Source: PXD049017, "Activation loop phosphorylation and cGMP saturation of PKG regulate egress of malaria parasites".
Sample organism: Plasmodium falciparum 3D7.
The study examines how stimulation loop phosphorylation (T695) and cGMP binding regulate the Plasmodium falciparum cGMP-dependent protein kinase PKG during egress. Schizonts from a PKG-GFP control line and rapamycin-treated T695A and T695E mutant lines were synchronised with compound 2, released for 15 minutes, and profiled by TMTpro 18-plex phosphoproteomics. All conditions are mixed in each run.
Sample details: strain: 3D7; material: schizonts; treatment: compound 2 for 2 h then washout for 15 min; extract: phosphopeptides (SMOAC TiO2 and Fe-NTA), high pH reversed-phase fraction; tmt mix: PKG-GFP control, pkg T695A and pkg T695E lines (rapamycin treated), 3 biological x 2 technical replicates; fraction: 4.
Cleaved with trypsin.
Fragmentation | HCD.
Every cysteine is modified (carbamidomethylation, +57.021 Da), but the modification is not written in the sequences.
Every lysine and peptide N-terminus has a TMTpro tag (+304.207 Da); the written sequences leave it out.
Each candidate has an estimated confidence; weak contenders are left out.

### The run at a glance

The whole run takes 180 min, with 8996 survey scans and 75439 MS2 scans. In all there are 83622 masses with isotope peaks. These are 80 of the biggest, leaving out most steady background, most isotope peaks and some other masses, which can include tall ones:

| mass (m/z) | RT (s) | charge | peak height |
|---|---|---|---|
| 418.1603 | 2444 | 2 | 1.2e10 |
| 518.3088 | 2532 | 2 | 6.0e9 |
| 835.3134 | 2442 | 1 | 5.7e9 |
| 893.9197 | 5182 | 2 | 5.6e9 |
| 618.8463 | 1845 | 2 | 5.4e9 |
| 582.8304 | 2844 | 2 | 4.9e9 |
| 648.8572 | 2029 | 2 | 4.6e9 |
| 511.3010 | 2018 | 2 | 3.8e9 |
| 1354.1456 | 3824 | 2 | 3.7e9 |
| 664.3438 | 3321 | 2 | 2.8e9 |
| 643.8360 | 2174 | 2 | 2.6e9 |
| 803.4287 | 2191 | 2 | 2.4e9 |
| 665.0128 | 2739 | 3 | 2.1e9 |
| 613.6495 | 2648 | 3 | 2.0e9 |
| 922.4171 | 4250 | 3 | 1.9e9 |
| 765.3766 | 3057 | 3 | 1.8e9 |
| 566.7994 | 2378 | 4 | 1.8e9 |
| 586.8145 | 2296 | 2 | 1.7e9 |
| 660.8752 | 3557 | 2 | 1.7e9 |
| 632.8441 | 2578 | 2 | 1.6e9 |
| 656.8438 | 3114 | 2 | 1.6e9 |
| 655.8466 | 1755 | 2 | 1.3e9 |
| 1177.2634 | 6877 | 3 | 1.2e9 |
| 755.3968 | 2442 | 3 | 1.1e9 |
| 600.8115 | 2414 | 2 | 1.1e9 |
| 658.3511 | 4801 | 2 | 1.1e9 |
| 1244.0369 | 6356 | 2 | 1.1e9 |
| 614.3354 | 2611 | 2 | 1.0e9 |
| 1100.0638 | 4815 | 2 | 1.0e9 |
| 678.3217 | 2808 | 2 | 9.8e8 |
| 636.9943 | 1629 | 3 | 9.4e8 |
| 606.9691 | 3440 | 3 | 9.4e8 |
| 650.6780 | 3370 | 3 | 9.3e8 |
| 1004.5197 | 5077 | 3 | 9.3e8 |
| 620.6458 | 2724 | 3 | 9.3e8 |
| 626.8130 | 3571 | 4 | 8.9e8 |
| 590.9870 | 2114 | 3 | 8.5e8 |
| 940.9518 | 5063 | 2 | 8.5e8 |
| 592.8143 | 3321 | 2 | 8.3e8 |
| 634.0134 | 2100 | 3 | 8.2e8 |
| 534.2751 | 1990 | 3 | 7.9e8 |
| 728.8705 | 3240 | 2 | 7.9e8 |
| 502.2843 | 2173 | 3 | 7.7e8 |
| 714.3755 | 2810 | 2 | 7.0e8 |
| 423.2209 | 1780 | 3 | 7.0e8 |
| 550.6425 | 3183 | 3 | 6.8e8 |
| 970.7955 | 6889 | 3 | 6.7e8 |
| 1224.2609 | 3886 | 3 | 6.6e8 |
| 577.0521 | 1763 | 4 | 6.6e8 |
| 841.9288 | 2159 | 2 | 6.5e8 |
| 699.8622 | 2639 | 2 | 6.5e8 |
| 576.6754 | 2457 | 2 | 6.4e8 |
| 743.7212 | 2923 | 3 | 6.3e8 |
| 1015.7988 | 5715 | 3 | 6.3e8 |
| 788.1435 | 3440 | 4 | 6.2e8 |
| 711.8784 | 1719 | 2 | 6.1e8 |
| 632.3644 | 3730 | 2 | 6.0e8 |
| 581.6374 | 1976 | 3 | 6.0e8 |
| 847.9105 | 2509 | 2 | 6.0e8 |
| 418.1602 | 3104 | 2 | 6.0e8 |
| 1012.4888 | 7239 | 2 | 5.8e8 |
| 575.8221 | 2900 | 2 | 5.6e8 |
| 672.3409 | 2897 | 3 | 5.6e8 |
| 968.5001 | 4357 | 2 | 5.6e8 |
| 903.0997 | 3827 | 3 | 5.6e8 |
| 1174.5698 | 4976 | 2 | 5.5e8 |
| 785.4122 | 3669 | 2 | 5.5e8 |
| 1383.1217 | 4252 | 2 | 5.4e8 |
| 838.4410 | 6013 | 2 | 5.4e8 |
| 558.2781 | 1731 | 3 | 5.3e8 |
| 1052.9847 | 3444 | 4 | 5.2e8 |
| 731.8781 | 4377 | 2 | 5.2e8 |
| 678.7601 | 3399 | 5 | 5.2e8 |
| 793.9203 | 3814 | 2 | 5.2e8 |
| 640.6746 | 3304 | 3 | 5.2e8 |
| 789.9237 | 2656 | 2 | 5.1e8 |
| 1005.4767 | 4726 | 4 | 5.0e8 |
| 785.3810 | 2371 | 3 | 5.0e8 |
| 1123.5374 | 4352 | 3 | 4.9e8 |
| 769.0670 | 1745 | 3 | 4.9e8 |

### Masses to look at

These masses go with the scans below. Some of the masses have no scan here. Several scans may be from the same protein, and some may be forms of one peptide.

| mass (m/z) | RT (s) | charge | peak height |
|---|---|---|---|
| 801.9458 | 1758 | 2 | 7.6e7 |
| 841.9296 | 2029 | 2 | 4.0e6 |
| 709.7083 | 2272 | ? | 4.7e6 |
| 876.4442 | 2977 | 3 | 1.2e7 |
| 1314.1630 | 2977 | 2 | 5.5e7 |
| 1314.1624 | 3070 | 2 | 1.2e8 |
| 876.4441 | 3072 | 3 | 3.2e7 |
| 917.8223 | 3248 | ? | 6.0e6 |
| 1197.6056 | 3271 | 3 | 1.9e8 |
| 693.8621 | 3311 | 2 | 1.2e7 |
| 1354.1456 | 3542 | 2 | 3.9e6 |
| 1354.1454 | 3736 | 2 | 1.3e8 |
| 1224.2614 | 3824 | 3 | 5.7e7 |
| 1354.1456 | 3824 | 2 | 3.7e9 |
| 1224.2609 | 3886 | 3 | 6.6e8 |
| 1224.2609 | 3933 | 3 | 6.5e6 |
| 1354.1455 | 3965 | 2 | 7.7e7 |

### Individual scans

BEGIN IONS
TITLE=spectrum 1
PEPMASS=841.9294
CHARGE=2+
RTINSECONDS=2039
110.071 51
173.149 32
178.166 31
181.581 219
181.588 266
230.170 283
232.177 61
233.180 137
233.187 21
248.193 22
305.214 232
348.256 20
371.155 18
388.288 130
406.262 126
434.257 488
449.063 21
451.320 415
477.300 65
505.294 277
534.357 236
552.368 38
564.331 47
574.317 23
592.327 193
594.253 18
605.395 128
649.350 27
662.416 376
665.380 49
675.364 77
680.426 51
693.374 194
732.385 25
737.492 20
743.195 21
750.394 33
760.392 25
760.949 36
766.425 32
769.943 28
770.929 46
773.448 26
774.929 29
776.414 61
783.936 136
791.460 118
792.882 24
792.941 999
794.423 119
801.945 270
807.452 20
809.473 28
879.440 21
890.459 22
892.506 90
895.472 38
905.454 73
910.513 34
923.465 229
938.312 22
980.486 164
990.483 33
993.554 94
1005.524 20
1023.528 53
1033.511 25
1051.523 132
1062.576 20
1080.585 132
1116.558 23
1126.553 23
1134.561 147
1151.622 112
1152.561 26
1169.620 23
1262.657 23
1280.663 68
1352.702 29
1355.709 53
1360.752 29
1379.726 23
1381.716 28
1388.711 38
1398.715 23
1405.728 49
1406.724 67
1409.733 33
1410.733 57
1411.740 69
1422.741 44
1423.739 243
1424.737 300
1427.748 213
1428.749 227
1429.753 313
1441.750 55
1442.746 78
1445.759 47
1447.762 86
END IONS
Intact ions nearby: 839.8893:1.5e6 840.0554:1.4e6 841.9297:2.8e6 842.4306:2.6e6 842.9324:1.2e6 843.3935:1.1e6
Ions assigned: y(1)+ +K = 451.320; y(4)+ +GAT(+79.97) = 760.392; y(6)+ +TE = 990.483; b(1)+ +E = 434.257; b(2)+ +A = 505.294; b(3)+ +S = 592.327; b(4)+ +T = 693.374; b(5)+ +T = 794.423; b(6)+ +E = 923.465; b(7)+ +G = 980.486; b(8)+ +A = 1051.523; y(2)-H3PO4+ = 534.357; y(3)-H3PO4+ = 605.395; y(4)-H3PO4+ = 662.416; y(5)-H3PO4+ = 791.460; y(6)-H3PO4+ = 892.506; y(7)-H3PO4+ = 993.554; y(8)-H3PO4+ = 1080.585; y(9)-H3PO4+ = 1151.622; b(3)-H2O+ = 574.317; b(4)-H2O+ = 675.364; b(5)-H2O+ = 776.414; b(6)-H2O+ = 905.454; b(8)-H2O+ = 1033.511; b(9)-H3PO4+ = 1134.561; a(1)+ = 406.262; a(2)+ = 477.300; a(3)+ = 564.331; a(4)+ = 665.380; a(5)+ = 766.425; a(6)+ = 895.472; a(8)+ = 1023.528; p-H3PO4++ = 792.941; intact tag = 305.214
Sequences that fit: {"EASTTEGAT(+79.97)K": "99%"}

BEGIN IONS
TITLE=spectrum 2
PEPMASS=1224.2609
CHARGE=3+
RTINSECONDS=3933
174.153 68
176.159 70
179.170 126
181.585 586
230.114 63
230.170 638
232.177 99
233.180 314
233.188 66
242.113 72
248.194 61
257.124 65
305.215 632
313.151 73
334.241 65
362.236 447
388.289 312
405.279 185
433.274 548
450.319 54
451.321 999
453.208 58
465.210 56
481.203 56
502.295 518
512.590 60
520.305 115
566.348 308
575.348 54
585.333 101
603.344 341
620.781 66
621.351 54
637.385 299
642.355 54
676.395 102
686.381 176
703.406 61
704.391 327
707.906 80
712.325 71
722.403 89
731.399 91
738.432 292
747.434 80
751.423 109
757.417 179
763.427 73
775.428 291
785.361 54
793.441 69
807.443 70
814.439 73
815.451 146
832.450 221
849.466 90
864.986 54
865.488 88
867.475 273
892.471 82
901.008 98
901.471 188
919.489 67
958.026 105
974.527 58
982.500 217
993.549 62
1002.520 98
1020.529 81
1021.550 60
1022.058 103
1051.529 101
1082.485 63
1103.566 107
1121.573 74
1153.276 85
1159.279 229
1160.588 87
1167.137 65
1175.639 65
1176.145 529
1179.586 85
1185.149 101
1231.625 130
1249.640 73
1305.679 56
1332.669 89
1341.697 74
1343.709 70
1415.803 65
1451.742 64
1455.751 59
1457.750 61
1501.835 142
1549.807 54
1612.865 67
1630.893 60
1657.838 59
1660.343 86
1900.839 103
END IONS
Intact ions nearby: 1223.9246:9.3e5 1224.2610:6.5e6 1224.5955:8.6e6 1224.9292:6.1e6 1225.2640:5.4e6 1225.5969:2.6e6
Ions assigned: y(1)+ +K = 451.321; y(2)+ +D = 566.348; y(3)+ +A = 637.385; y(4)+ +T = 738.432; y(5)+ +E = 867.475; y(6)+ +D = 982.500; y(7)++ +K = 707.906; y(8)+ +S = 1501.835; y(8)++ = 751.423; y(9)++ +Q = 815.451; y(10)++ +V = 864.986; y(14)++ = 1021.550; b(1)+ +G = 362.236; b(2)+ +A = 433.274; b(3)+ +S = 520.305; b(4)+ +T = 621.351; b(5)+ +T = 722.403; b(6)+ +A = 793.441; y(5)-H2O+ = 849.466; y(9)-NH3+ = 1612.865; b(3)-H2O+ = 502.295; b(4)-H2O+ = 603.344; b(5)-H2O+ = 704.391; b(6)-H2O+ = 775.428; b(7)-H2O+ = 832.450; b(8)-H3PO4+ = 919.489; b(9)-H3PO4+ = 1020.529; b(10)-H3PO4+ = 1121.573; b(12)-H3PO4+ = 1249.640; a(1)+ = 334.241; a(2)+ = 405.279; int TAG = 230.114; int ANA = 257.124; int QSKD = 763.427; intact tag = 305.215; y(10)++ iso1 = 865.488; y(14)++ iso1 = 1022.058
Sequences that fit: {"GASTTAGS(+79.97)TTGATT(+79.97)GANAVQSKDETADK": "35%", "GASTTAGS(+79.97)TTGAT(+79.97)TGANAVQSKDETADK": "30%", "GASTTAGST(+79.97)TGATT(+79.97)GANAVQSKDETADK": "5%", "GASTTAGST(+79.97)TGAT(+79.97)TGANAVQSKDETADK": "5%"}
The fragments leave the site open.

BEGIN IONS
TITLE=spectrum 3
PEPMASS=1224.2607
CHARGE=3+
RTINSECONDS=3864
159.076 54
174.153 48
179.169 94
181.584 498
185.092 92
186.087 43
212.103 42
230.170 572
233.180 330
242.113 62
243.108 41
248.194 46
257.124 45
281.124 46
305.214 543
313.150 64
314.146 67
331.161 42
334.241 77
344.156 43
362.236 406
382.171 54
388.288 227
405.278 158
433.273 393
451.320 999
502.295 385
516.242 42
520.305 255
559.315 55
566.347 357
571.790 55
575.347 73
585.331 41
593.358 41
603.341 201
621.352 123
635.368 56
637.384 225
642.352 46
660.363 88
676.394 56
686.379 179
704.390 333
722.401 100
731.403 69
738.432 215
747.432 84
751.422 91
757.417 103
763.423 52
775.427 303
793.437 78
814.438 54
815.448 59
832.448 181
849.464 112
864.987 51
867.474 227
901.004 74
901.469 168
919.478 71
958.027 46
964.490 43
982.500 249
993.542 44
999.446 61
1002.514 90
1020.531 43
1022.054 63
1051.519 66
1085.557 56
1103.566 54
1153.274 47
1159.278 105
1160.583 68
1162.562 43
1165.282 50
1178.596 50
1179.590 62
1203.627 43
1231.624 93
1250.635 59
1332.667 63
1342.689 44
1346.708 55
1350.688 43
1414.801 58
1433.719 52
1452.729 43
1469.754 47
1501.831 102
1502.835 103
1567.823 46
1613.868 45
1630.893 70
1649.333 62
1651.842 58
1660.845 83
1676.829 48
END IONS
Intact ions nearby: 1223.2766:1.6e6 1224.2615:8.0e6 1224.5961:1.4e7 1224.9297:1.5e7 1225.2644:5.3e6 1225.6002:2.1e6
Ions assigned: y(1)+ +K = 451.320; y(2)+ +D = 566.347; y(3)+ +A = 637.384; y(4)+ +T = 738.432; y(5)+ +E = 867.474; y(6)+ +D = 982.500; y(7)+ +K = 1414.801; y(8)+ +S = 1501.831; y(8)++ = 751.422; y(9)++ +Q = 815.448; y(10)++ +V = 864.987; b(1)+ +G = 362.236; b(2)+ +A = 433.273; b(3)+ +S = 520.305; b(4)+ +T = 621.352; b(5)+ +T = 722.401; b(6)+ +A = 793.437; y(5)-H2O+ = 849.464; y(6)-H2O+ = 964.490; b(3)-H2O+ = 502.295; b(4)-H2O+ = 603.341; b(5)-H2O+ = 704.390; b(6)-H2O+ = 775.427; b(7)-H2O+ = 832.448; b(8)-H3PO4+ = 919.478; b(8)-H2O+ = 999.446; b(9)-H3PO4+ = 1020.531; b(11)-H3PO4+ = 1178.596; b(13)-H3PO4+ = 1350.688; a(1)+ = 334.241; a(2)+ = 405.278; a(4)+ = 593.358; int AS = 159.076; int AN = 186.087; int GAN = 243.108; int ANA = 257.124; int GANA = 314.146; int TTAG = 331.161; int SKD = 635.368; int QSKD = 763.423; intact tag = 305.214; b(11)-H3PO4+ iso1 = 1179.590; y(8)+ iso1 = 1502.835
Sequences that fit: {"GASTTAGS(+79.97)TTGATT(+79.97)GANAVQSKDETADK": "40%", "GASTTAGS(+79.97)TTGAT(+79.97)TGANAVQSKDETADK": "25%", "GASTT(+79.97)AGSTTGATT(+79.97)GANAVQSKDETADK": "5%", "GASTTAGST(+79.97)TGATT(+79.97)GANAVQSKDETADK": "5%"}
The fragments leave the site open.

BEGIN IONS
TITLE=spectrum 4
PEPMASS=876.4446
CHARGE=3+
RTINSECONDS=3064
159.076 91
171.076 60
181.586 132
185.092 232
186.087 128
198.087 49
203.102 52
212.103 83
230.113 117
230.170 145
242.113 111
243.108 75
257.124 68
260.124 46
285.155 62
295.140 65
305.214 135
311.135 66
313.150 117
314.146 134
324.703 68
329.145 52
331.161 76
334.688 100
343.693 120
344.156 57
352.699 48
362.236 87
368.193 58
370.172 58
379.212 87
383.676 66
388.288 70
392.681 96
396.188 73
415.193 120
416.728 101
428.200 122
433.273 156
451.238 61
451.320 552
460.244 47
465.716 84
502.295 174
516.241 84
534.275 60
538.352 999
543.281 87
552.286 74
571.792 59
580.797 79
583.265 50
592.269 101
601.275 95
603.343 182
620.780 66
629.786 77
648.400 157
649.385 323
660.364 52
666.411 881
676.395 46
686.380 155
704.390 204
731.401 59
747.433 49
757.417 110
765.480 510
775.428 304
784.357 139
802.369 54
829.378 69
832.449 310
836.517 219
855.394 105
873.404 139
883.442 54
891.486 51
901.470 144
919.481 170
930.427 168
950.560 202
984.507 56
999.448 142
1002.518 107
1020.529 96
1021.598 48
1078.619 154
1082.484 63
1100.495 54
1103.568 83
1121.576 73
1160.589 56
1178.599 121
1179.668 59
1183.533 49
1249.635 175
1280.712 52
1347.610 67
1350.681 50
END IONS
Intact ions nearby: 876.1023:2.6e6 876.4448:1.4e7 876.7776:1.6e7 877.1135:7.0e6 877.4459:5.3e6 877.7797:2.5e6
Ions assigned: y(1)+ +K = 451.320; y(2)+ +S = 538.352; y(3)+ +Q = 666.411; y(4)+ +V = 765.480; y(5)+ +A = 836.517; y(6)+ +N = 950.560; y(7)+ +A = 1021.598; y(8)+ +G = 1078.619; y(9)+ +T = 1179.668; y(10)+ +T = 1280.712; b(1)+ +G = 362.236; b(2)+ +A = 433.273; b(5)+ +S(+79.97)TT = 802.369; b(6)+ +A = 873.404; b(7)+ +G = 930.427; b(12)+ = 1347.610; y(3)-H2O+ = 648.400; y(3)-NH3+ = 649.385; y(3)-H2O++ = 324.703; b(3)-H3PO4+ = 502.295; b(4)-H3PO4+ = 603.343; b(5)-H3PO4+ = 704.390; b(5)-H2O+ = 784.357; b(6)-H3PO4+ = 775.428; b(6)-H2O+ = 855.394; b(7)-H3PO4+ = 832.449; b(8)-H3PO4+ = 919.481; b(8)-H2O+ = 999.448; b(9)-H3PO4+ = 1020.529; b(9)-H2O+ = 1100.495; b(10)-H3PO4+ = 1121.576; b(11)-H3PO4+ = 1178.599; b(12)-H3PO4+ = 1249.635; b(13)-H3PO4+ = 1350.681; int TG = 159.076; int TT-H2O = 185.092; int AN = 186.087; int TT = 203.102; int TAG-H2O = 212.103; int TAG = 230.113; int TTG-H2O = 242.113; int GAN = 243.108; int ANA = 257.124; int TTG = 260.124; int NAV = 285.155; int GANA = 314.146; int TTAG = 331.161; int TGAN = 344.156; intact tag = 305.214
Sequences that fit: {"GAS(+79.97)TTAGSTTGATTGANAVQSK": "95%"}

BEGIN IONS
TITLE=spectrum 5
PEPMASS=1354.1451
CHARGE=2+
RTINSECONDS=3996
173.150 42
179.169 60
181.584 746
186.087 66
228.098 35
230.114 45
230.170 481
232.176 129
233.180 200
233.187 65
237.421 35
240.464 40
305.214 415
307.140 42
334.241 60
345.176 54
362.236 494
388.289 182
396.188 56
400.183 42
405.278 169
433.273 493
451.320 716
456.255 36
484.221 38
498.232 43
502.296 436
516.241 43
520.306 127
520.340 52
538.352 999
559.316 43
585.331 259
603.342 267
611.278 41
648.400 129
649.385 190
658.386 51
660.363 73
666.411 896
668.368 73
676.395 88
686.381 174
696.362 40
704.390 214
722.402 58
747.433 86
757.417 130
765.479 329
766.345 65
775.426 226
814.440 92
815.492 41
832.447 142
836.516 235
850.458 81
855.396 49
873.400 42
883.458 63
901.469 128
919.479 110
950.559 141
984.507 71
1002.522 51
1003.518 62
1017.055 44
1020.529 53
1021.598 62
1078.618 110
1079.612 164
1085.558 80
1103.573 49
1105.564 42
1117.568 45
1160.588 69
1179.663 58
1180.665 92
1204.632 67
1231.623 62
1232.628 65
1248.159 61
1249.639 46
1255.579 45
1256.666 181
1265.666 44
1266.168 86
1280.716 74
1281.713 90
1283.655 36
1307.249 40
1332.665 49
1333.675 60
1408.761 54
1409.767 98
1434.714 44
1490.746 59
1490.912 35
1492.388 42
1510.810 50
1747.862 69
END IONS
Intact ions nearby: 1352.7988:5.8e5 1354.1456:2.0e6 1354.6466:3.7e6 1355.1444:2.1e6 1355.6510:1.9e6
Ions assigned: y(1)+ +K = 451.320; y(2)+ +S = 538.352; y(3)+ +Q = 666.411; y(4)+ +V = 765.479; y(5)+ +A = 836.516; y(6)+ +N = 950.559; y(7)+ +A = 1021.598; y(8)+ +G = 1078.618; y(9)+ +T = 1179.663; y(10)+ +T = 1280.716; y(12)+ +GA = 1408.761; b(1)+ +G = 362.236; b(2)+ +A = 433.273; b(3)+ +S = 520.306; b(6)+ +T(+79.97)TA = 873.400; y(2)-H2O+ = 520.340; y(3)-H2O+ = 648.400; y(3)-NH3+ = 649.385; b(3)-H2O+ = 502.296; b(4)-H3PO4+ = 603.342; b(5)-H3PO4+ = 704.390; b(6)-H3PO4+ = 775.426; b(6)-H2O+ = 855.396; b(7)-H3PO4+ = 832.447; b(8)-H3PO4+ = 919.479; b(9)-H3PO4+ = 1020.529; a(1)+ = 334.241; a(2)+ = 405.278; int AN = 186.087; int TAG = 230.114; intact tag = 305.214; y(10)+ iso1 = 1281.713
Sequences that fit: {"GAST(+79.97)TAGSTT(+79.97)GATTGANAVQSK": "35%", "GASTTAGS(+79.97)TT(+79.97)GATTGANAVQSK": "30%", "GASTT(+79.97)AGSTT(+79.97)GATTGANAVQSK": "5%", "GAS(+79.97)TTAGSTT(+79.97)GATTGANAVQSK": "5%"}
The fragments leave the site open.

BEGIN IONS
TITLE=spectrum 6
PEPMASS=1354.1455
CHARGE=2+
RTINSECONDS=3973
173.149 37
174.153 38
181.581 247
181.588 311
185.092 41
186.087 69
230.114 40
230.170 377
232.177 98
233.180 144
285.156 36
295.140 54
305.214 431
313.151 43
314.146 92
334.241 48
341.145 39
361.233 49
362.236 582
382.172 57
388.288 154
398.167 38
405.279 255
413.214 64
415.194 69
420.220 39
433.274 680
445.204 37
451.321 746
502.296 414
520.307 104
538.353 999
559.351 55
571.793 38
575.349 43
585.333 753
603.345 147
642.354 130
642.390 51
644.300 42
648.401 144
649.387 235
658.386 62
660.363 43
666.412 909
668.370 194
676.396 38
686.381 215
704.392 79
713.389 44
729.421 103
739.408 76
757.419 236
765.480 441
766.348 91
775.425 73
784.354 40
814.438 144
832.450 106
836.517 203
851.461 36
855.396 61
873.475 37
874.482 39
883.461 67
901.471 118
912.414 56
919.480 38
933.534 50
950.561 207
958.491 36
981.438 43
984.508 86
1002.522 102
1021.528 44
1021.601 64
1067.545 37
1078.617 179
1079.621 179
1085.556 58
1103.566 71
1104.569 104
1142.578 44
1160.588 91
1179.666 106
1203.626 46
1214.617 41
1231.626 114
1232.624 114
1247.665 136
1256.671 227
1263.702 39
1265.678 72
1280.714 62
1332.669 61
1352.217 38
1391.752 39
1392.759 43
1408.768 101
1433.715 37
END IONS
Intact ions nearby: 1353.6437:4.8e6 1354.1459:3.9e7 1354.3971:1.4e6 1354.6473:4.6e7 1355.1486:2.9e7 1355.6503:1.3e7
Ions assigned: y(1)+ +K = 451.321; y(2)+ +S = 538.353; y(3)+ +Q = 666.412; y(4)+ +V = 765.480; y(5)+ +A = 836.517; y(6)+ +N = 950.561; y(7)+ +A = 1021.601; y(8)+ +G = 1078.617; y(9)+ +T = 1179.666; y(10)+ +T = 1280.714; y(12)+ +GA = 1408.768; b(1)+ +G = 362.236; b(2)+ +A = 433.274; b(3)+ +S = 520.307; y(3)-H2O+ = 648.401; y(3)-NH3+ = 649.387; y(6)-NH3+ = 933.534; y(12)-NH3+ = 1391.752; b(3)-H2O+ = 502.296; b(4)-H3PO4+ = 603.345; b(5)-H3PO4+ = 704.392; b(5)-H2O+ = 784.354; b(6)-H3PO4+ = 775.425; b(6)-H2O+ = 855.396; b(7)-H3PO4+ = 832.450; b(7)-H2O+ = 912.414; b(8)-H3PO4+ = 919.480; a(1)+ = 334.241; a(2)+ = 405.279; int AN = 186.087; int TAG = 230.114; int NAV = 285.156; int GANA = 314.146; int NAVQ = 413.214; intact tag = 305.214; y(8)+ iso1 = 1079.621; y(12)-NH3+ iso1 = 1392.759
Sequences that fit: {"GAST(+79.97)TAGST(+79.97)TGATTGANAVQSK": "30%", "GAST(+79.97)TAGSTT(+79.97)GATTGANAVQSK": "15%", "GAS(+79.97)TTAGST(+79.97)TGATTGANAVQSK": "15%", "GAS(+79.97)TTAGSTT(+79.97)GATTGANAVQSK": "10%"}
The fragments leave the site open.

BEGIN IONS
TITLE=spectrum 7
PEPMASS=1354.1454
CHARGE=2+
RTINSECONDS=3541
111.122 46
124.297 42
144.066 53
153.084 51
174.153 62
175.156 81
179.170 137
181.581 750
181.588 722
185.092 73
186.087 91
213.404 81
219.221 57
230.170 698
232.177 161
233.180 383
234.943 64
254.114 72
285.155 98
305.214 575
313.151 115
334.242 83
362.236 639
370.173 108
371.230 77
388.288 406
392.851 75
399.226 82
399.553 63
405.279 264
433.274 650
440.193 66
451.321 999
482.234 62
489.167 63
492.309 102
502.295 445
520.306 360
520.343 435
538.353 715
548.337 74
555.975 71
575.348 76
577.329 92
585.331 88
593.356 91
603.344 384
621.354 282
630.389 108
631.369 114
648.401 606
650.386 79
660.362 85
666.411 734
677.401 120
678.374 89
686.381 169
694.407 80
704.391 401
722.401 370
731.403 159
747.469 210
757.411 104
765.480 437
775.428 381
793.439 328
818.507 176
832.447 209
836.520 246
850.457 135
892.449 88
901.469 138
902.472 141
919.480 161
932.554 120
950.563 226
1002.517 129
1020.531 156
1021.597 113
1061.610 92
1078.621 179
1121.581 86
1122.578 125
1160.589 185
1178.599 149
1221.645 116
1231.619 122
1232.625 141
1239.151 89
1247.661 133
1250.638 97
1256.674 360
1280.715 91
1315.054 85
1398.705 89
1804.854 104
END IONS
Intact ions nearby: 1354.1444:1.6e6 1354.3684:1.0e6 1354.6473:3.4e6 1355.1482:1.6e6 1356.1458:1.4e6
Ions assigned: y(1)+ +K = 451.321; y(2)+ +S = 538.353; y(3)+ +Q = 666.411; y(4)+ +V = 765.480; y(5)+ +A = 836.520; y(6)+ +N = 950.563; y(7)+ +A = 1021.597; y(8)+ +G = 1078.621; b(1)+ +G = 362.236; b(2)+ +A = 433.274; b(3)+ +S = 520.306; b(4)+ +T = 621.354; b(5)+ +T = 722.401; b(6)+ +A = 793.439; b(7)+ +G = 850.457; y(2)-H2O+ = 520.343; y(3)-H2O+ = 648.401; y(4)-H2O+ = 747.469; y(5)-H2O+ = 818.507; y(6)-H2O+ = 932.554; b(3)-H2O+ = 502.295; b(4)-H2O+ = 603.344; b(5)-H2O+ = 704.391; b(6)-H2O+ = 775.428; b(7)-H2O+ = 832.447; b(8)-H3PO4+ = 919.480; b(9)-H3PO4+ = 1020.531; b(10)-H3PO4+ = 1121.581; b(11)-H3PO4+ = 1178.599; a(1)+ = 334.242; a(2)+ = 405.279; a(3)+ = 492.309; a(4)+ = 593.356; a(5)+ = 694.407; int AN = 186.087; int NAV = 285.155; intact tag = 305.214
Sequences that fit: {"GASTTAGS(+79.97)TTGATT(+79.97)GANAVQSK": "35%", "GASTTAGS(+79.97)TTGAT(+79.97)TGANAVQSK": "30%", "GASTTAGS(+79.97)TT(+79.97)GATTGANAVQSK": "10%", "GASTTAGST(+79.97)TGATT(+79.97)GANAVQSK": "5%"}
The fragments leave the site open.

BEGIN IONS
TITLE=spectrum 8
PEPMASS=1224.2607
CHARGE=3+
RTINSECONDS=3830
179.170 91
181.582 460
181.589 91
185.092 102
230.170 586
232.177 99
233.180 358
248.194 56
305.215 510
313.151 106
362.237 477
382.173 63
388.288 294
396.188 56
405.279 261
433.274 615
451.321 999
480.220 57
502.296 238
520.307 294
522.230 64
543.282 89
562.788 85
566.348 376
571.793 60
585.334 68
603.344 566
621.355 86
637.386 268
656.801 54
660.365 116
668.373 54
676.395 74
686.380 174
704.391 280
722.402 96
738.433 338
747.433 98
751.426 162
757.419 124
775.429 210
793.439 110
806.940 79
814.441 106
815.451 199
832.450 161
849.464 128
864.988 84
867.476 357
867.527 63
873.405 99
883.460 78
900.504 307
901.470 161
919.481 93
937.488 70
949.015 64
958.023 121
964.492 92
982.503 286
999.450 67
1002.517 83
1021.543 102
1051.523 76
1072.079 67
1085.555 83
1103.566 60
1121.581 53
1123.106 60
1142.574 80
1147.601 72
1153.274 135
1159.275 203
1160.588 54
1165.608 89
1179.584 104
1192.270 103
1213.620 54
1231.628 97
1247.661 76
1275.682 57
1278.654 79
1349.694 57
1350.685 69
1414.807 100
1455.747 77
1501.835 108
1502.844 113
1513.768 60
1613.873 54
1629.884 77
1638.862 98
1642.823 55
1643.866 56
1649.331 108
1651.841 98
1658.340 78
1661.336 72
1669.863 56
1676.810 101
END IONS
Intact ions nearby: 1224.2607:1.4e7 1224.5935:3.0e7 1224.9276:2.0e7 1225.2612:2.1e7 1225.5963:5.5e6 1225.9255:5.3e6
Ions assigned: y(1)+ +K = 451.321; y(2)+ +D = 566.348; y(3)+ +A = 637.386; y(4)+ +T = 738.433; y(5)+ +E = 867.476; y(6)+ +D = 982.503; y(7)+ +K = 1414.807; y(8)+ +S = 1501.835; y(8)++ = 751.426; y(9)+ +Q = 1629.884; y(9)++ = 815.451; y(10)++ +V = 864.988; y(11)++ +A = 900.504; y(15)++ = 1072.079; b(1)+ +G = 362.237; b(2)+ +A = 433.274; b(3)+ +S = 520.307; b(4)+ +T = 621.355; b(6)+ +T(+79.97)A = 873.405; y(5)-H2O+ = 849.464; y(6)-H2O+ = 964.492; y(9)-NH3++ = 806.940; y(12)-NH3++ = 949.015; b(3)-H2O+ = 502.296; b(4)-H2O+ = 603.344; b(5)-H3PO4+ = 704.391; b(6)-H3PO4+ = 775.429; b(7)-H3PO4+ = 832.450; b(8)-H3PO4+ = 919.481; b(8)-H2O+ = 999.450; b(10)-H3PO4+ = 1121.581; a(2)+ = 405.279; intact tag = 305.215; y(8)+ iso1 = 1502.844
Sequences that fit: {"GASTT(+79.97)AGSTTGAT(+79.97)TGANAVQSKDETADK": "15%", "GASTTAGST(+79.97)TGAT(+79.97)TGANAVQSKDETADK": "10%", "GASTTAGS(+79.97)TTGAT(+79.97)TGANAVQSKDETADK": "10%", "GASTTAGST(+79.97)TGATT(+79.97)GANAVQSKDETADK": "5%"}
The fragments leave the site open.

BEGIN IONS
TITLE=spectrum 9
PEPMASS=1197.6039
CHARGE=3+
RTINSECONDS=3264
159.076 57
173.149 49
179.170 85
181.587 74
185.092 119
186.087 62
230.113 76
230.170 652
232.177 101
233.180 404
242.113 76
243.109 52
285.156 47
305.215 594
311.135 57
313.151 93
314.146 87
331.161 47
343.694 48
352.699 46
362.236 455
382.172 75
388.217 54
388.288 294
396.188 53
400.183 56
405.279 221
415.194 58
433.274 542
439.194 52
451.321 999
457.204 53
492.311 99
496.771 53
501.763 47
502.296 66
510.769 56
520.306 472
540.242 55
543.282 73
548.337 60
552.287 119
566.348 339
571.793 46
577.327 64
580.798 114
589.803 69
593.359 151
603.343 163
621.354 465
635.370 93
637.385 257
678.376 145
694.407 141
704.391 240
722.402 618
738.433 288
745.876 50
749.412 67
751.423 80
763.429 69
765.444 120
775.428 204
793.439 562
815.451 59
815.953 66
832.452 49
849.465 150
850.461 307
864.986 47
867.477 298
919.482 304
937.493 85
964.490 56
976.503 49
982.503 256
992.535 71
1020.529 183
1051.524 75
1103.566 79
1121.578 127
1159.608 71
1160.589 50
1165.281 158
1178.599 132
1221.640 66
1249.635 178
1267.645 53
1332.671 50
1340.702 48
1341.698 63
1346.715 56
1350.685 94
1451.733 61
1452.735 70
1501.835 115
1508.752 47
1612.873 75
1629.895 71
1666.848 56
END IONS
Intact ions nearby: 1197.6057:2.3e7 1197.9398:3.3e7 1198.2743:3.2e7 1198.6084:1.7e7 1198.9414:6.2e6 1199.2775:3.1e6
Relative to scan 4, the neutral mass is about 963.48 Da heavier. Recurring here: that scan's b(1)+, b(2)+ and y(1)+. Moved by the same mass: scan 4's y(2)+ to 1501.835 (y(8)+ here), y(3)+ to 1629.895 (y(9)+ here).
Ions assigned: y(1)+ +K = 451.321; y(2)+ +D = 566.348; y(3)+ +A = 637.385; y(4)+ +T = 738.433; y(5)+ +E = 867.477; y(6)+ +D = 982.503; y(8)+ +SK = 1501.835; y(8)++ = 751.423; y(9)+ +Q = 1629.895; y(9)++ = 815.451; y(10)++ +V = 864.986; b(1)+ +G = 362.236; b(2)+ +A = 433.274; b(3)+ +S = 520.306; b(4)+ +T = 621.354; b(5)+ +T = 722.402; b(6)+ +A = 793.439; b(7)+ +G = 850.461; b(8)+ +S = 937.493; y(2)-H2O+ = 548.337; y(5)-H2O+ = 849.465; y(6)-H2O+ = 964.490; y(9)-NH3+ = 1612.873; b(3)-H2O+ = 502.296; b(4)-H2O+ = 603.343; b(5)-H2O+ = 704.391; b(6)-H2O+ = 775.428; b(7)-H2O+ = 832.452; b(8)-H2O+ = 919.482; b(9)-H3PO4+ = 1020.529; b(10)-H3PO4+ = 1121.578; b(11)-H3PO4+ = 1178.599; b(12)-H3PO4+ = 1249.635; b(13)-H3PO4+ = 1350.685; b(14)-H3PO4+ = 1451.733; b(15)-H3PO4+ = 1508.752; a(2)+ = 405.279; a(3)+ = 492.311; a(4)+ = 593.359; a(5)+ = 694.407; a(6)+ = 765.444; int AS = 159.076; int AN = 186.087; int TAG = 230.113; int GAN = 243.109; int NAV = 285.156; int GANA = 314.146; int TTAG = 331.161; int SKD = 635.370; int QSKD = 763.429; intact tag = 305.215; y(9)++ iso1 = 815.953; b(14)-H3PO4+ iso1 = 1452.735
Sequences that fit: {"GASTTAGST(+79.97)TGATTGANAVQSKDETADK": "60%", "GASTTAGSTT(+79.97)GATTGANAVQSKDETADK": "20%", "GASTTAGS(+79.97)TTGATTGANAVQSKDETADK": "15%"}
The fragments leave the site open.

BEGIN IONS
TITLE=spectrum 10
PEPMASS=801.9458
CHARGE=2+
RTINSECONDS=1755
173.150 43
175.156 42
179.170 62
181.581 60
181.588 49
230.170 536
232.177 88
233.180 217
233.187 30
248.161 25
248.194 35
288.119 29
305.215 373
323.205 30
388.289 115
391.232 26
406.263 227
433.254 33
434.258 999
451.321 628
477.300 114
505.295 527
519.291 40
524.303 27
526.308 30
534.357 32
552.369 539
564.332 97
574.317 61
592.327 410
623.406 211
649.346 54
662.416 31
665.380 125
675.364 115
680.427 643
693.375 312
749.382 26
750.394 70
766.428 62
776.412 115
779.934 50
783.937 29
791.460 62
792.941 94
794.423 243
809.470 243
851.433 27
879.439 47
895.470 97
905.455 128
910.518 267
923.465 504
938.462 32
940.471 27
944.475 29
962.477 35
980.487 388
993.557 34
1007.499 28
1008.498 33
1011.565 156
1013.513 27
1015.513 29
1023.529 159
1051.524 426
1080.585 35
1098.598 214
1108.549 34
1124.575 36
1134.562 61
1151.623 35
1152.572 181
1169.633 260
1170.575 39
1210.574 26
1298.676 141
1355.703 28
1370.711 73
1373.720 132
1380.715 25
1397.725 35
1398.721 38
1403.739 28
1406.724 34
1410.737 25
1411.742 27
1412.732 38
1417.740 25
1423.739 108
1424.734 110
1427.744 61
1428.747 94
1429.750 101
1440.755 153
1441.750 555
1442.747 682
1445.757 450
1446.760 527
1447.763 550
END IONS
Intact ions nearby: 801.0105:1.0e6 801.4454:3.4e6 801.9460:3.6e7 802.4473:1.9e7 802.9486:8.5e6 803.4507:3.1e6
Compared with scan 1, this peptide measures about 79.97 Da lighter. The peaks in common include that scan's b(2)+, b(3)+, b(4)+, b(5)+, b(6)+, b(7)+, b(8)+ and y(1)+. Moved by the same mass: that scan's y(4)+ to 680.427, y(6)+ to 910.518.
Ions assigned: y(1)+ +K = 451.321; y(2)+ +T = 552.369; y(3)+ +A = 623.406; y(4)+ +G = 680.427; y(5)+ +E = 809.470; y(6)+ +T = 910.518; y(7)+ +T = 1011.565; y(8)+ +S = 1098.598; y(9)+ +A = 1169.633; b(1)+ +E = 434.258; b(2)+ +A = 505.295; b(3)+ +S = 592.327; b(4)+ +T = 693.375; b(5)+ +T = 794.423; b(6)+ +E = 923.465; b(7)+ +G = 980.487; b(8)+ +A = 1051.524; b(9)+ +T = 1152.572; y(2)-H2O+ = 534.357; y(4)-H2O+ = 662.416; y(5)-H2O+ = 791.460; y(7)-H2O+ = 993.557; y(8)-H2O+ = 1080.585; y(9)-H2O+ = 1151.623; b(3)-H2O+ = 574.317; b(4)-H2O+ = 675.364; b(5)-H2O+ = 776.412; b(6)-H2O+ = 905.455; b(7)-H2O+ = 962.477; b(9)-H2O+ = 1134.562; a(1)+ = 406.263; a(2)+ = 477.300; a(3)+ = 564.332; a(4)+ = 665.380; a(5)+ = 766.428; a(6)+ = 895.470; a(8)+ = 1023.529; a(9)+ = 1124.575; p-H2O++ = 792.941; int TEG = 288.119; intact tag = 305.215
Sequences that fit: {"EASTTEGATK": "99%"}

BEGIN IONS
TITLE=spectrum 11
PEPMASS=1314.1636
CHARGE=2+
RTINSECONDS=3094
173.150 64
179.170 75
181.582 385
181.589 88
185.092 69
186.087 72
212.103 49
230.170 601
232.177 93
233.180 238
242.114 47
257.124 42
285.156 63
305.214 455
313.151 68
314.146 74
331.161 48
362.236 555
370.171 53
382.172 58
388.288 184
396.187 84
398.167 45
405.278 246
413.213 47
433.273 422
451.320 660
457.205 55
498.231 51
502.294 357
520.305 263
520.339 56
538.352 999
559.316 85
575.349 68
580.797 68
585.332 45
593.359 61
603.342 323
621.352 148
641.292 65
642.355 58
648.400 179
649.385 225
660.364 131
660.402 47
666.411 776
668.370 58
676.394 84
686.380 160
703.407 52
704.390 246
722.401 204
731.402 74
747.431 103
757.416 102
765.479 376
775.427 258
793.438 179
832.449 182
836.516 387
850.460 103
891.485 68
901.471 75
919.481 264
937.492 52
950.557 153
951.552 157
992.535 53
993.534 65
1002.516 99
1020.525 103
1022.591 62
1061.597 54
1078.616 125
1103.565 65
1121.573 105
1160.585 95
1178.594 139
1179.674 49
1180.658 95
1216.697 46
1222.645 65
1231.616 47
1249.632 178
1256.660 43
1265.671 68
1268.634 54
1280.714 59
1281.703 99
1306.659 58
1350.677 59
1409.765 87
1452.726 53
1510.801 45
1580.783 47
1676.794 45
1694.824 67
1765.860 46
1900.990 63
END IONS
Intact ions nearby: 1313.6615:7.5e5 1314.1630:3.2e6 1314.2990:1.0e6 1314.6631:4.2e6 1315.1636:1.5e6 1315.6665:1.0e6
The same neutral mass as scan 4, in a different charge state and at about the same time. A modification may sit on another residue here, which would move the fragments between the two sites. Shared peaks include that scan's y(2)+, y(3)+, y(4)+, y(5)+, y(6)+, y(8)+, y(9)+ and y(10)+.
Ions assigned: y(1)+ +K = 451.320; y(2)+ +S = 538.352; y(3)+ +Q = 666.411; y(4)+ +V = 765.479; y(5)+ +A = 836.516; y(6)+ +N = 950.557; y(8)+ +GA = 1078.616; y(9)+ +T = 1179.674; y(10)+ +T = 1280.714; b(1)+ +G = 362.236; b(2)+ +A = 433.273; b(3)+ +S = 520.305; b(4)+ +T = 621.352; b(5)+ +T = 722.401; b(6)+ +A = 793.438; b(7)+ +G = 850.460; b(8)+ +S = 937.492; y(2)-H2O+ = 520.339; y(3)-H2O+ = 648.400; y(3)-NH3+ = 649.385; y(8)-NH3+ = 1061.597; b(3)-H2O+ = 502.294; b(4)-H2O+ = 603.342; b(5)-H2O+ = 704.390; b(6)-H2O+ = 775.427; b(7)-H2O+ = 832.449; b(8)-H2O+ = 919.481; b(9)-H3PO4+ = 1020.525; b(10)-H3PO4+ = 1121.573; b(11)-H3PO4+ = 1178.594; b(12)-H3PO4+ = 1249.632; b(13)-H3PO4+ = 1350.677; a(2)+ = 405.278; a(4)+ = 593.359; int AN = 186.087; int ANA = 257.124; int NAV = 285.156; int GANA = 314.146; int TTAG = 331.161; int NAVQ = 413.213; intact tag = 305.214
Sequences that fit: {"GASTTAGST(+79.97)TGATTGANAVQSK": "55%", "GASTTAGSTT(+79.97)GATTGANAVQSK": "30%", "GASTTAGS(+79.97)TTGATTGANAVQSK": "15%"}
The fragments leave the site open.

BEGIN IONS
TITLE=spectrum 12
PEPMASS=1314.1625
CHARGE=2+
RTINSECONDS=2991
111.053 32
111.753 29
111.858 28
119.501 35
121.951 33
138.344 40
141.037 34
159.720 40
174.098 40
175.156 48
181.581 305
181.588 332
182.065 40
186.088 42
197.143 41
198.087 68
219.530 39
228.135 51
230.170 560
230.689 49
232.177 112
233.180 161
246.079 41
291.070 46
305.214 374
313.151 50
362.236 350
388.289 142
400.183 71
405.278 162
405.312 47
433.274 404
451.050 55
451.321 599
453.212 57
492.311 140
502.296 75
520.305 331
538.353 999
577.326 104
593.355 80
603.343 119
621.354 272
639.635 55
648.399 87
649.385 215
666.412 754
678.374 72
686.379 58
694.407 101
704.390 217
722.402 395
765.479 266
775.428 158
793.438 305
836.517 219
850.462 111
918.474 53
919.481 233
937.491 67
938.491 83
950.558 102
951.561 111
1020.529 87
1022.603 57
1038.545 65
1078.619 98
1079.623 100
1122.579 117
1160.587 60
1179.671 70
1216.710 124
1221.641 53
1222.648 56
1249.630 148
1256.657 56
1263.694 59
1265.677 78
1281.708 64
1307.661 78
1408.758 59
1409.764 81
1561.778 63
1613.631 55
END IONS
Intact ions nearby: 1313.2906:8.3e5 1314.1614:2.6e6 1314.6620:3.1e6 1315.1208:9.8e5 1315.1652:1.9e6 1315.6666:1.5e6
Same neutral mass as scan 4, in a different charge state. A modification may sit on another residue here, which would move the fragments between the two sites. The peaks in common include that scan's y(1)+, y(2)+, y(3)+, y(4)+, y(5)+, y(6)+, y(8)+ and y(9)+.
Ions assigned: y(1)+ +K = 451.321; y(2)+ +S = 538.353; y(3)+ +Q = 666.412; y(4)+ +V = 765.479; y(5)+ +A = 836.517; y(6)+ +N = 950.558; y(8)+ +GA = 1078.619; y(9)+ +T = 1179.671; b(1)+ +G = 362.236; b(2)+ +A = 433.274; b(3)+ +S = 520.305; b(4)+ +T = 621.354; b(5)+ +T = 722.402; b(6)+ +A = 793.438; b(7)+ +G = 850.462; b(8)+ +S = 937.491; b(9)+ +T = 1038.545; y(3)-H2O+ = 648.399; y(3)-NH3+ = 649.385; y(10)-NH3+ = 1263.694; b(3)-H2O+ = 502.296; b(4)-H2O+ = 603.343; b(5)-H2O+ = 704.390; b(6)-H2O+ = 775.428; b(8)-H2O+ = 919.481; b(9)-H2O+ = 1020.529; b(12)-H3PO4+ = 1249.630; a(2)+ = 405.278; a(3)+ = 492.311; a(4)+ = 593.355; a(5)+ = 694.407; int AN = 186.088; int VQ = 228.135; intact tag = 305.214; y(6)+ iso1 = 951.561; y(8)+ iso1 = 1079.623
Sequences that fit: {"GASTTAGSTT(+79.97)GATTGANAVQSK": "90%", "GASTTAGST(+79.97)TGATTGANAVQSK": "5%"}
The fragments leave the site open.

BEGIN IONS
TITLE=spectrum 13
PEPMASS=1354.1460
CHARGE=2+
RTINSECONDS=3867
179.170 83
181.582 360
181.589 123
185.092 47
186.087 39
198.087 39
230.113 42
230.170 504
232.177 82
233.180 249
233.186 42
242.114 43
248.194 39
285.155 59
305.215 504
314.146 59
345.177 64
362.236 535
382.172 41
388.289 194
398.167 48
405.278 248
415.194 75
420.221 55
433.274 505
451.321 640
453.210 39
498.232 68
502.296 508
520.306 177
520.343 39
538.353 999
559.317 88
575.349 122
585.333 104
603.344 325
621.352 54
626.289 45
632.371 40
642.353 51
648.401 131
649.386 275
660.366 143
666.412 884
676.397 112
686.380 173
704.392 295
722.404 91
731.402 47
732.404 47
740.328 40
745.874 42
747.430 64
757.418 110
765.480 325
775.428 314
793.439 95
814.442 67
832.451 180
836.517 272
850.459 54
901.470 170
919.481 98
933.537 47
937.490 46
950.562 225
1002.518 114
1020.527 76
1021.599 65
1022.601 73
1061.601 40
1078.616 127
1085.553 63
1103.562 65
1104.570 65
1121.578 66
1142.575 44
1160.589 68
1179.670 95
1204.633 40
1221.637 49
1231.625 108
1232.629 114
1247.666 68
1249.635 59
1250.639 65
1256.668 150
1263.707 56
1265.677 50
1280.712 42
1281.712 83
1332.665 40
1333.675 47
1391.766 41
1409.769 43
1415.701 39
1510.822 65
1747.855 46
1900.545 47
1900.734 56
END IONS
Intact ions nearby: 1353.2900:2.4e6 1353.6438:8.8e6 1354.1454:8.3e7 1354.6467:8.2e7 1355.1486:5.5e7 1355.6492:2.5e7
Against scan 4, the neutral mass is about 79.97 Da heavier. The peaks in common include that scan's y(2)+, y(3)+, y(4)+, y(5)+, y(6)+, y(7)+, y(8)+ and y(9)+.
Ions assigned: y(1)+ +K = 451.321; y(2)+ +S = 538.353; y(3)+ +Q = 666.412; y(4)+ +V = 765.480; y(5)+ +A = 836.517; y(6)+ +N = 950.562; y(7)+ +A = 1021.599; y(8)+ +G = 1078.616; y(9)+ +T = 1179.670; b(1)+ +G = 362.236; b(2)+ +A = 433.274; b(3)+ +S = 520.306; b(4)+ +T = 621.352; b(5)+ +T = 722.404; b(6)+ +A = 793.439; b(7)+ +G = 850.459; b(8)+ +S = 937.490; y(2)-H2O+ = 520.343; y(3)-H2O+ = 648.401; y(3)-NH3+ = 649.386; y(6)-NH3+ = 933.537; y(8)-NH3+ = 1061.601; b(3)-H2O+ = 502.296; b(4)-H2O+ = 603.344; b(5)-H2O+ = 704.392; b(6)-H2O+ = 775.428; b(7)-H2O+ = 832.451; b(8)-H2O+ = 919.481; b(9)-H3PO4+ = 1020.527; b(10)-H3PO4+ = 1121.578; b(12)-H3PO4+ = 1249.635; a(2)+ = 405.278; int AN = 186.087; int TAG = 230.113; int NAV = 285.155; int GANA = 314.146; intact tag = 305.215; y(7)+ iso1 = 1022.601; b(12)-H3PO4+ iso1 = 1250.639
Sequences that fit: {"GASTTAGST(+79.97)TGAT(+79.97)TGANAVQSK": "50%", "GASTTAGSTT(+79.97)GAT(+79.97)TGANAVQSK": "20%", "GASTTAGST(+79.97)T(+79.97)GATTGANAVQSK": "10%", "GASTTAGS(+79.97)TTGAT(+79.97)TGANAVQSK": "5%"}
The fragments leave the site open.

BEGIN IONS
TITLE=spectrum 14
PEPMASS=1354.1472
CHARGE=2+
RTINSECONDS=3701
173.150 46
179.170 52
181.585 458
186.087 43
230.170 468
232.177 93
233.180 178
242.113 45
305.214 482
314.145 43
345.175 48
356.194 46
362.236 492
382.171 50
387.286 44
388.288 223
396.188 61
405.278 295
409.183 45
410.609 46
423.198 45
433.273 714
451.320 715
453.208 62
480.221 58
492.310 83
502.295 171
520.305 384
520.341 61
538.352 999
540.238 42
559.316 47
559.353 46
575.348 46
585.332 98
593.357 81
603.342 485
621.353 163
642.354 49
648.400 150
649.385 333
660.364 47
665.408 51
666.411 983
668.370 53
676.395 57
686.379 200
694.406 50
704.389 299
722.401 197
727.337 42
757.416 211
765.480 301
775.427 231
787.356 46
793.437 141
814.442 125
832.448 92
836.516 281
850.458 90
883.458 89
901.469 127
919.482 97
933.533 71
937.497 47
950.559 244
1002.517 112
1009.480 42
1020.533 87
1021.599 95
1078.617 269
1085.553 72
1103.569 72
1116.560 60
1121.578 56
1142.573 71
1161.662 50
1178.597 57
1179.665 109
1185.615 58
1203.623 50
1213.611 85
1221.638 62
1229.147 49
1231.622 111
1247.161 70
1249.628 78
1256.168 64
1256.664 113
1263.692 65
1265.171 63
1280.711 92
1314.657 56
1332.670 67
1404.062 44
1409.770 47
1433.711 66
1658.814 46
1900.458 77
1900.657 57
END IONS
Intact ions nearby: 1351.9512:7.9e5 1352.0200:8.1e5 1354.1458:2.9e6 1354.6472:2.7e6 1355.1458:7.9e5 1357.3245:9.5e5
Ions assigned: y(1)+ +K = 451.320; y(2)+ +S = 538.352; y(3)+ +Q = 666.411; y(4)+ +V = 765.480; y(5)+ +A = 836.516; y(6)+ +N = 950.559; y(7)+ +A = 1021.599; y(8)+ +G = 1078.617; y(9)+ +T = 1179.665; b(1)+ +G = 362.236; b(2)+ +A = 433.273; b(3)+ +S = 520.305; b(4)+ +T = 621.353; b(5)+ +T = 722.401; b(6)+ +A = 793.437; b(7)+ +G = 850.458; b(8)+ +S = 937.497; y(2)-H2O+ = 520.341; y(3)-H2O+ = 648.400; y(3)-NH3+ = 649.385; y(6)-NH3+ = 933.533; y(9)-H2O+ = 1161.662; b(3)-H2O+ = 502.295; b(4)-H2O+ = 603.342; b(5)-H2O+ = 704.389; b(6)-H2O+ = 775.427; b(7)-H2O+ = 832.448; b(8)-H2O+ = 919.482; b(9)-H3PO4+ = 1020.533; b(10)-H3PO4+ = 1121.578; b(11)-H3PO4+ = 1178.597; b(12)-H3PO4+ = 1249.628; a(2)+ = 405.278; a(3)+ = 492.310; a(4)+ = 593.357; a(5)+ = 694.406; int AN = 186.087; int GANA = 314.145; int ANAV = 356.194; intact tag = 305.214
Sequences that fit: {"GASTTAGST(+79.97)TGAT(+79.97)TGANAVQSK": "40%", "GASTTAGSTT(+79.97)GAT(+79.97)TGANAVQSK": "20%", "GASTTAGS(+79.97)TTGAT(+79.97)TGANAVQSK": "10%", "GASTTAGST(+79.97)TGATT(+79.97)GANAVQSK": "10%"}
The fragments leave the site open.

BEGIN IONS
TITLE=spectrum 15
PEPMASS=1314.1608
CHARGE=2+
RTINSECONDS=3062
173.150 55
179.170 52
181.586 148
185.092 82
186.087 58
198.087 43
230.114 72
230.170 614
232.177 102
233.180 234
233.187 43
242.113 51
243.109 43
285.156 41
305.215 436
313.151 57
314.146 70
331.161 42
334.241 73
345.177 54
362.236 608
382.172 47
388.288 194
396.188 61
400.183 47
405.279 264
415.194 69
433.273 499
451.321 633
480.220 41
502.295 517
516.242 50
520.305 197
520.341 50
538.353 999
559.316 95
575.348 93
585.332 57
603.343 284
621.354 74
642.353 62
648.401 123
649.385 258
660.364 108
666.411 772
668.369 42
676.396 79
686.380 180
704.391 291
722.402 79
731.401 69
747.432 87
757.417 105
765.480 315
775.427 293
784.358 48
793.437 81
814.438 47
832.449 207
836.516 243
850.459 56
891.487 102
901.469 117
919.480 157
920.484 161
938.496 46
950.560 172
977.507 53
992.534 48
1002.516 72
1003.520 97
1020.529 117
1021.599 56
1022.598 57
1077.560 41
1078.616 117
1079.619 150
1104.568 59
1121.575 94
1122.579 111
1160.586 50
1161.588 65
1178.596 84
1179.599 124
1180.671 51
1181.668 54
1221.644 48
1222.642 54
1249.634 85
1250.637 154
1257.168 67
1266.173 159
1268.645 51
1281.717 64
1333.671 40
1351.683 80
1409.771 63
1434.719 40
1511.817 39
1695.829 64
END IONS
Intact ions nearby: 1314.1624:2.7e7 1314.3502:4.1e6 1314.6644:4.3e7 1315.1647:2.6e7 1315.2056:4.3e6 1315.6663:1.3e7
Same precursor as scan 12. A modification may sit on another residue here, which would move the fragments between the two sites. Shared peaks include scan 12's b(7)+, y(1)+, y(2)+, y(3)+, y(4)+, y(5)+, y(6)+ and y(8)+.
Ions assigned: y(1)+ +K = 451.321; y(2)+ +S = 538.353; y(3)+ +Q = 666.411; y(4)+ +V = 765.480; y(5)+ +A = 836.516; y(6)+ +N = 950.560; y(7)+ +A = 1021.599; y(8)+ +G = 1078.616; b(1)+ +G = 362.236; b(2)+ +A = 433.273; b(3)+ +S = 520.305; b(4)+ +T = 621.354; b(5)+ +T = 722.402; b(6)+ +A = 793.437; b(7)+ +G = 850.459; y(2)-H2O+ = 520.341; y(3)-H2O+ = 648.401; y(3)-NH3+ = 649.385; b(3)-H2O+ = 502.295; b(4)-H2O+ = 603.343; b(5)-H2O+ = 704.391; b(6)-H2O+ = 775.427; b(7)-H2O+ = 832.449; b(8)-H3PO4+ = 919.480; b(9)-H3PO4+ = 1020.529; b(10)-H3PO4+ = 1121.575; b(11)-H3PO4+ = 1178.596; b(12)-H3PO4+ = 1249.634; a(1)+ = 334.241; a(2)+ = 405.279; int AN = 186.087; int TAG = 230.114; int GAN = 243.109; int NAV = 285.156; int GANA = 314.146; int TTAG = 331.161; intact tag = 305.215; b(8)-H3PO4+ iso1 = 920.484; y(7)+ iso1 = 1022.598; y(8)+ iso1 = 1079.619; b(10)-H3PO4+ iso1 = 1122.579
Sequences that fit: {"GASTTAGS(+79.97)TTGATTGANAVQSK": "75%", "GASTTAGST(+79.97)TGATTGANAVQSK": "10%", "GASTTAGSTT(+79.97)GATTGANAVQSK": "5%"}
The fragments leave the site open.

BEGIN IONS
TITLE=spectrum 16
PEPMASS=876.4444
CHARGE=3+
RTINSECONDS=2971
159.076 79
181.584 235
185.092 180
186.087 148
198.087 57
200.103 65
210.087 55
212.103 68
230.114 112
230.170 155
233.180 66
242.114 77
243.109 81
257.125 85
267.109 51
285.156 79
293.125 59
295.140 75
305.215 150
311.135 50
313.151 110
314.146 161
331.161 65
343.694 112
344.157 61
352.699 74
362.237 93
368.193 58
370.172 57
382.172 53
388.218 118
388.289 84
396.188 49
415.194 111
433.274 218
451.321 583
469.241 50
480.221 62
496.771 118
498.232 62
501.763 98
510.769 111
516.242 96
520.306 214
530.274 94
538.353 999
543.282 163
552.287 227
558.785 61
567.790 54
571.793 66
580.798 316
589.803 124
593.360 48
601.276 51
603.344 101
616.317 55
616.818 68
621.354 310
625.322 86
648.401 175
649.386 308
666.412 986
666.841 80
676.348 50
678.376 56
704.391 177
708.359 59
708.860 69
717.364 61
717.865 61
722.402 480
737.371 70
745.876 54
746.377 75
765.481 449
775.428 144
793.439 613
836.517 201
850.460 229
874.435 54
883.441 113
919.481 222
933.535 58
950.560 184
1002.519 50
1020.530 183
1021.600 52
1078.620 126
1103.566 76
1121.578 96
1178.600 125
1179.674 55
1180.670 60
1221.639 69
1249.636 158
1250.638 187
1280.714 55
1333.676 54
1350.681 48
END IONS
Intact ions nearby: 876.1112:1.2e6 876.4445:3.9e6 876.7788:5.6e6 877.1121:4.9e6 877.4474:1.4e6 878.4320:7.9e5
The same precursor as scan 4, but 2 min earlier. A modification may sit on another residue here, which would move the fragments between the two sites. Shared peaks include scan 4's y(3)+, y(4)+, y(5)+, y(6)+, y(7)+, y(8)+, y(9)+ and y(10)+.
Ions assigned: y(1)+ +K = 451.321; y(2)+ +S = 538.353; y(3)+ +Q = 666.412; y(4)+ +V = 765.481; y(5)+ +A = 836.517; y(6)+ +N = 950.560; y(7)+ +A = 1021.600; y(8)+ +G = 1078.620; y(9)+ +T = 1179.674; y(10)+ +T = 1280.714; b(1)+ +G = 362.237; b(2)+ +A = 433.274; b(3)+ +S = 520.306; b(4)+ +T = 621.354; b(5)+ +T = 722.402; b(6)+ +A = 793.439; b(7)+ +G = 850.460; y(3)-H2O+ = 648.401; y(3)-NH3+ = 649.386; y(6)-NH3+ = 933.535; b(4)-H2O+ = 603.344; b(5)-H2O+ = 704.391; b(6)-H2O+ = 775.428; b(8)-H3PO4+ = 919.481; b(9)-H3PO4+ = 1020.530; b(10)-H3PO4+ = 1121.578; b(11)-H3PO4+ = 1178.600; b(12)-H3PO4+ = 1249.636; b(13)-H3PO4+ = 1350.681; a(4)+ = 593.360; int AS = 159.076; int AN = 186.087; int TAG-H2O = 212.103; int TAG = 230.114; int GAN = 243.109; int ANA = 257.125; int NAV = 285.156; int GANA = 314.146; int TTAG = 331.161; int TGAN = 344.157; intact tag = 305.215; y(9)+ iso1 = 1180.670; b(12)-H3PO4+ iso1 = 1250.638
Sequences that fit: {"GASTTAGS(+79.97)TTGATTGANAVQSK": "80%", "GASTTAGST(+79.97)TGATTGANAVQSK": "15%"}
The fragments leave the site open.

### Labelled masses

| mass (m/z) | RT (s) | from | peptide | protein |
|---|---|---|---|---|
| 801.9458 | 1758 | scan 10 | EASTTEGATK | Knob-associated histidine-rich protein (Q9TY99) |
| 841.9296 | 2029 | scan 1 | EASTTEGAT(+79.97)K | Knob-associated histidine-rich protein (Q9TY99) |
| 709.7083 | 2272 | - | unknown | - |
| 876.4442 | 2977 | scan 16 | GASTTAGS(+79.97)TTGATTGANAVQSK (site uncertain) | Knob-associated histidine-rich protein (Q9TY99) |
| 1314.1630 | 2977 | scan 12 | GASTTAGSTT(+79.97)GATTGANAVQSK (site uncertain) | Knob-associated histidine-rich protein (Q9TY99) |
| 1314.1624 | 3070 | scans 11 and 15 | GASTTAGS(+79.97)TTGATTGANAVQSK (site uncertain) | Knob-associated histidine-rich protein (Q9TY99) |
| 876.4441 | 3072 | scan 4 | GAS(+79.97)TTAGSTTGATTGANAVQSK | Knob-associated histidine-rich protein (Q9TY99) |
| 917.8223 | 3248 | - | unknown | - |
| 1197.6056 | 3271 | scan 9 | GASTTAGST(+79.97)TGATTGANAVQSKDETADK (site uncertain) | Knob-associated histidine-rich protein (Q9TY99) |
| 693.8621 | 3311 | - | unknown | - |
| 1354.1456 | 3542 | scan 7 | GASTTAGS(+79.97)TTGATT(+79.97)GANAVQSK (only a guess) | Knob-associated histidine-rich protein (Q9TY99), if the peptide is right |
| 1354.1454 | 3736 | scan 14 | GASTTAGST(+79.97)TGAT(+79.97)TGANAVQSK (only a guess) | Knob-associated histidine-rich protein (Q9TY99), if the peptide is right |
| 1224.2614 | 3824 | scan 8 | GASTT(+79.97)AGSTTGAT(+79.97)TGANAVQSKDETADK (only a guess) | Knob-associated histidine-rich protein (Q9TY99), if the peptide is right |
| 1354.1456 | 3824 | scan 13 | GASTTAGST(+79.97)TGAT(+79.97)TGANAVQSK (site uncertain) | Knob-associated histidine-rich protein (Q9TY99) |
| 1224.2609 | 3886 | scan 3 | GASTTAGS(+79.97)TTGATT(+79.97)GANAVQSKDETADK (only a guess) | Knob-associated histidine-rich protein (Q9TY99), if the peptide is right |
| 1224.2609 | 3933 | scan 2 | GASTTAGS(+79.97)TTGATT(+79.97)GANAVQSKDETADK (site uncertain) | Knob-associated histidine-rich protein (Q9TY99) |
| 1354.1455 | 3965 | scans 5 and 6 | GAST(+79.97)TAGSTT(+79.97)GATTGANAVQSK (only a guess) | Knob-associated histidine-rich protein (Q9TY99), if the peptide is right |

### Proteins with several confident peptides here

- Scans 1, 2, 4, 9, 10, 11, 12, 13, 15 and 16: 3 peptides of Knob-associated histidine-rich protein (PF3D7_0202000, Q9TY99). These scans cover residues 586-623 of its 654 residues. Scans 3, 5, 6, 7, 8 and 14 may belong here too.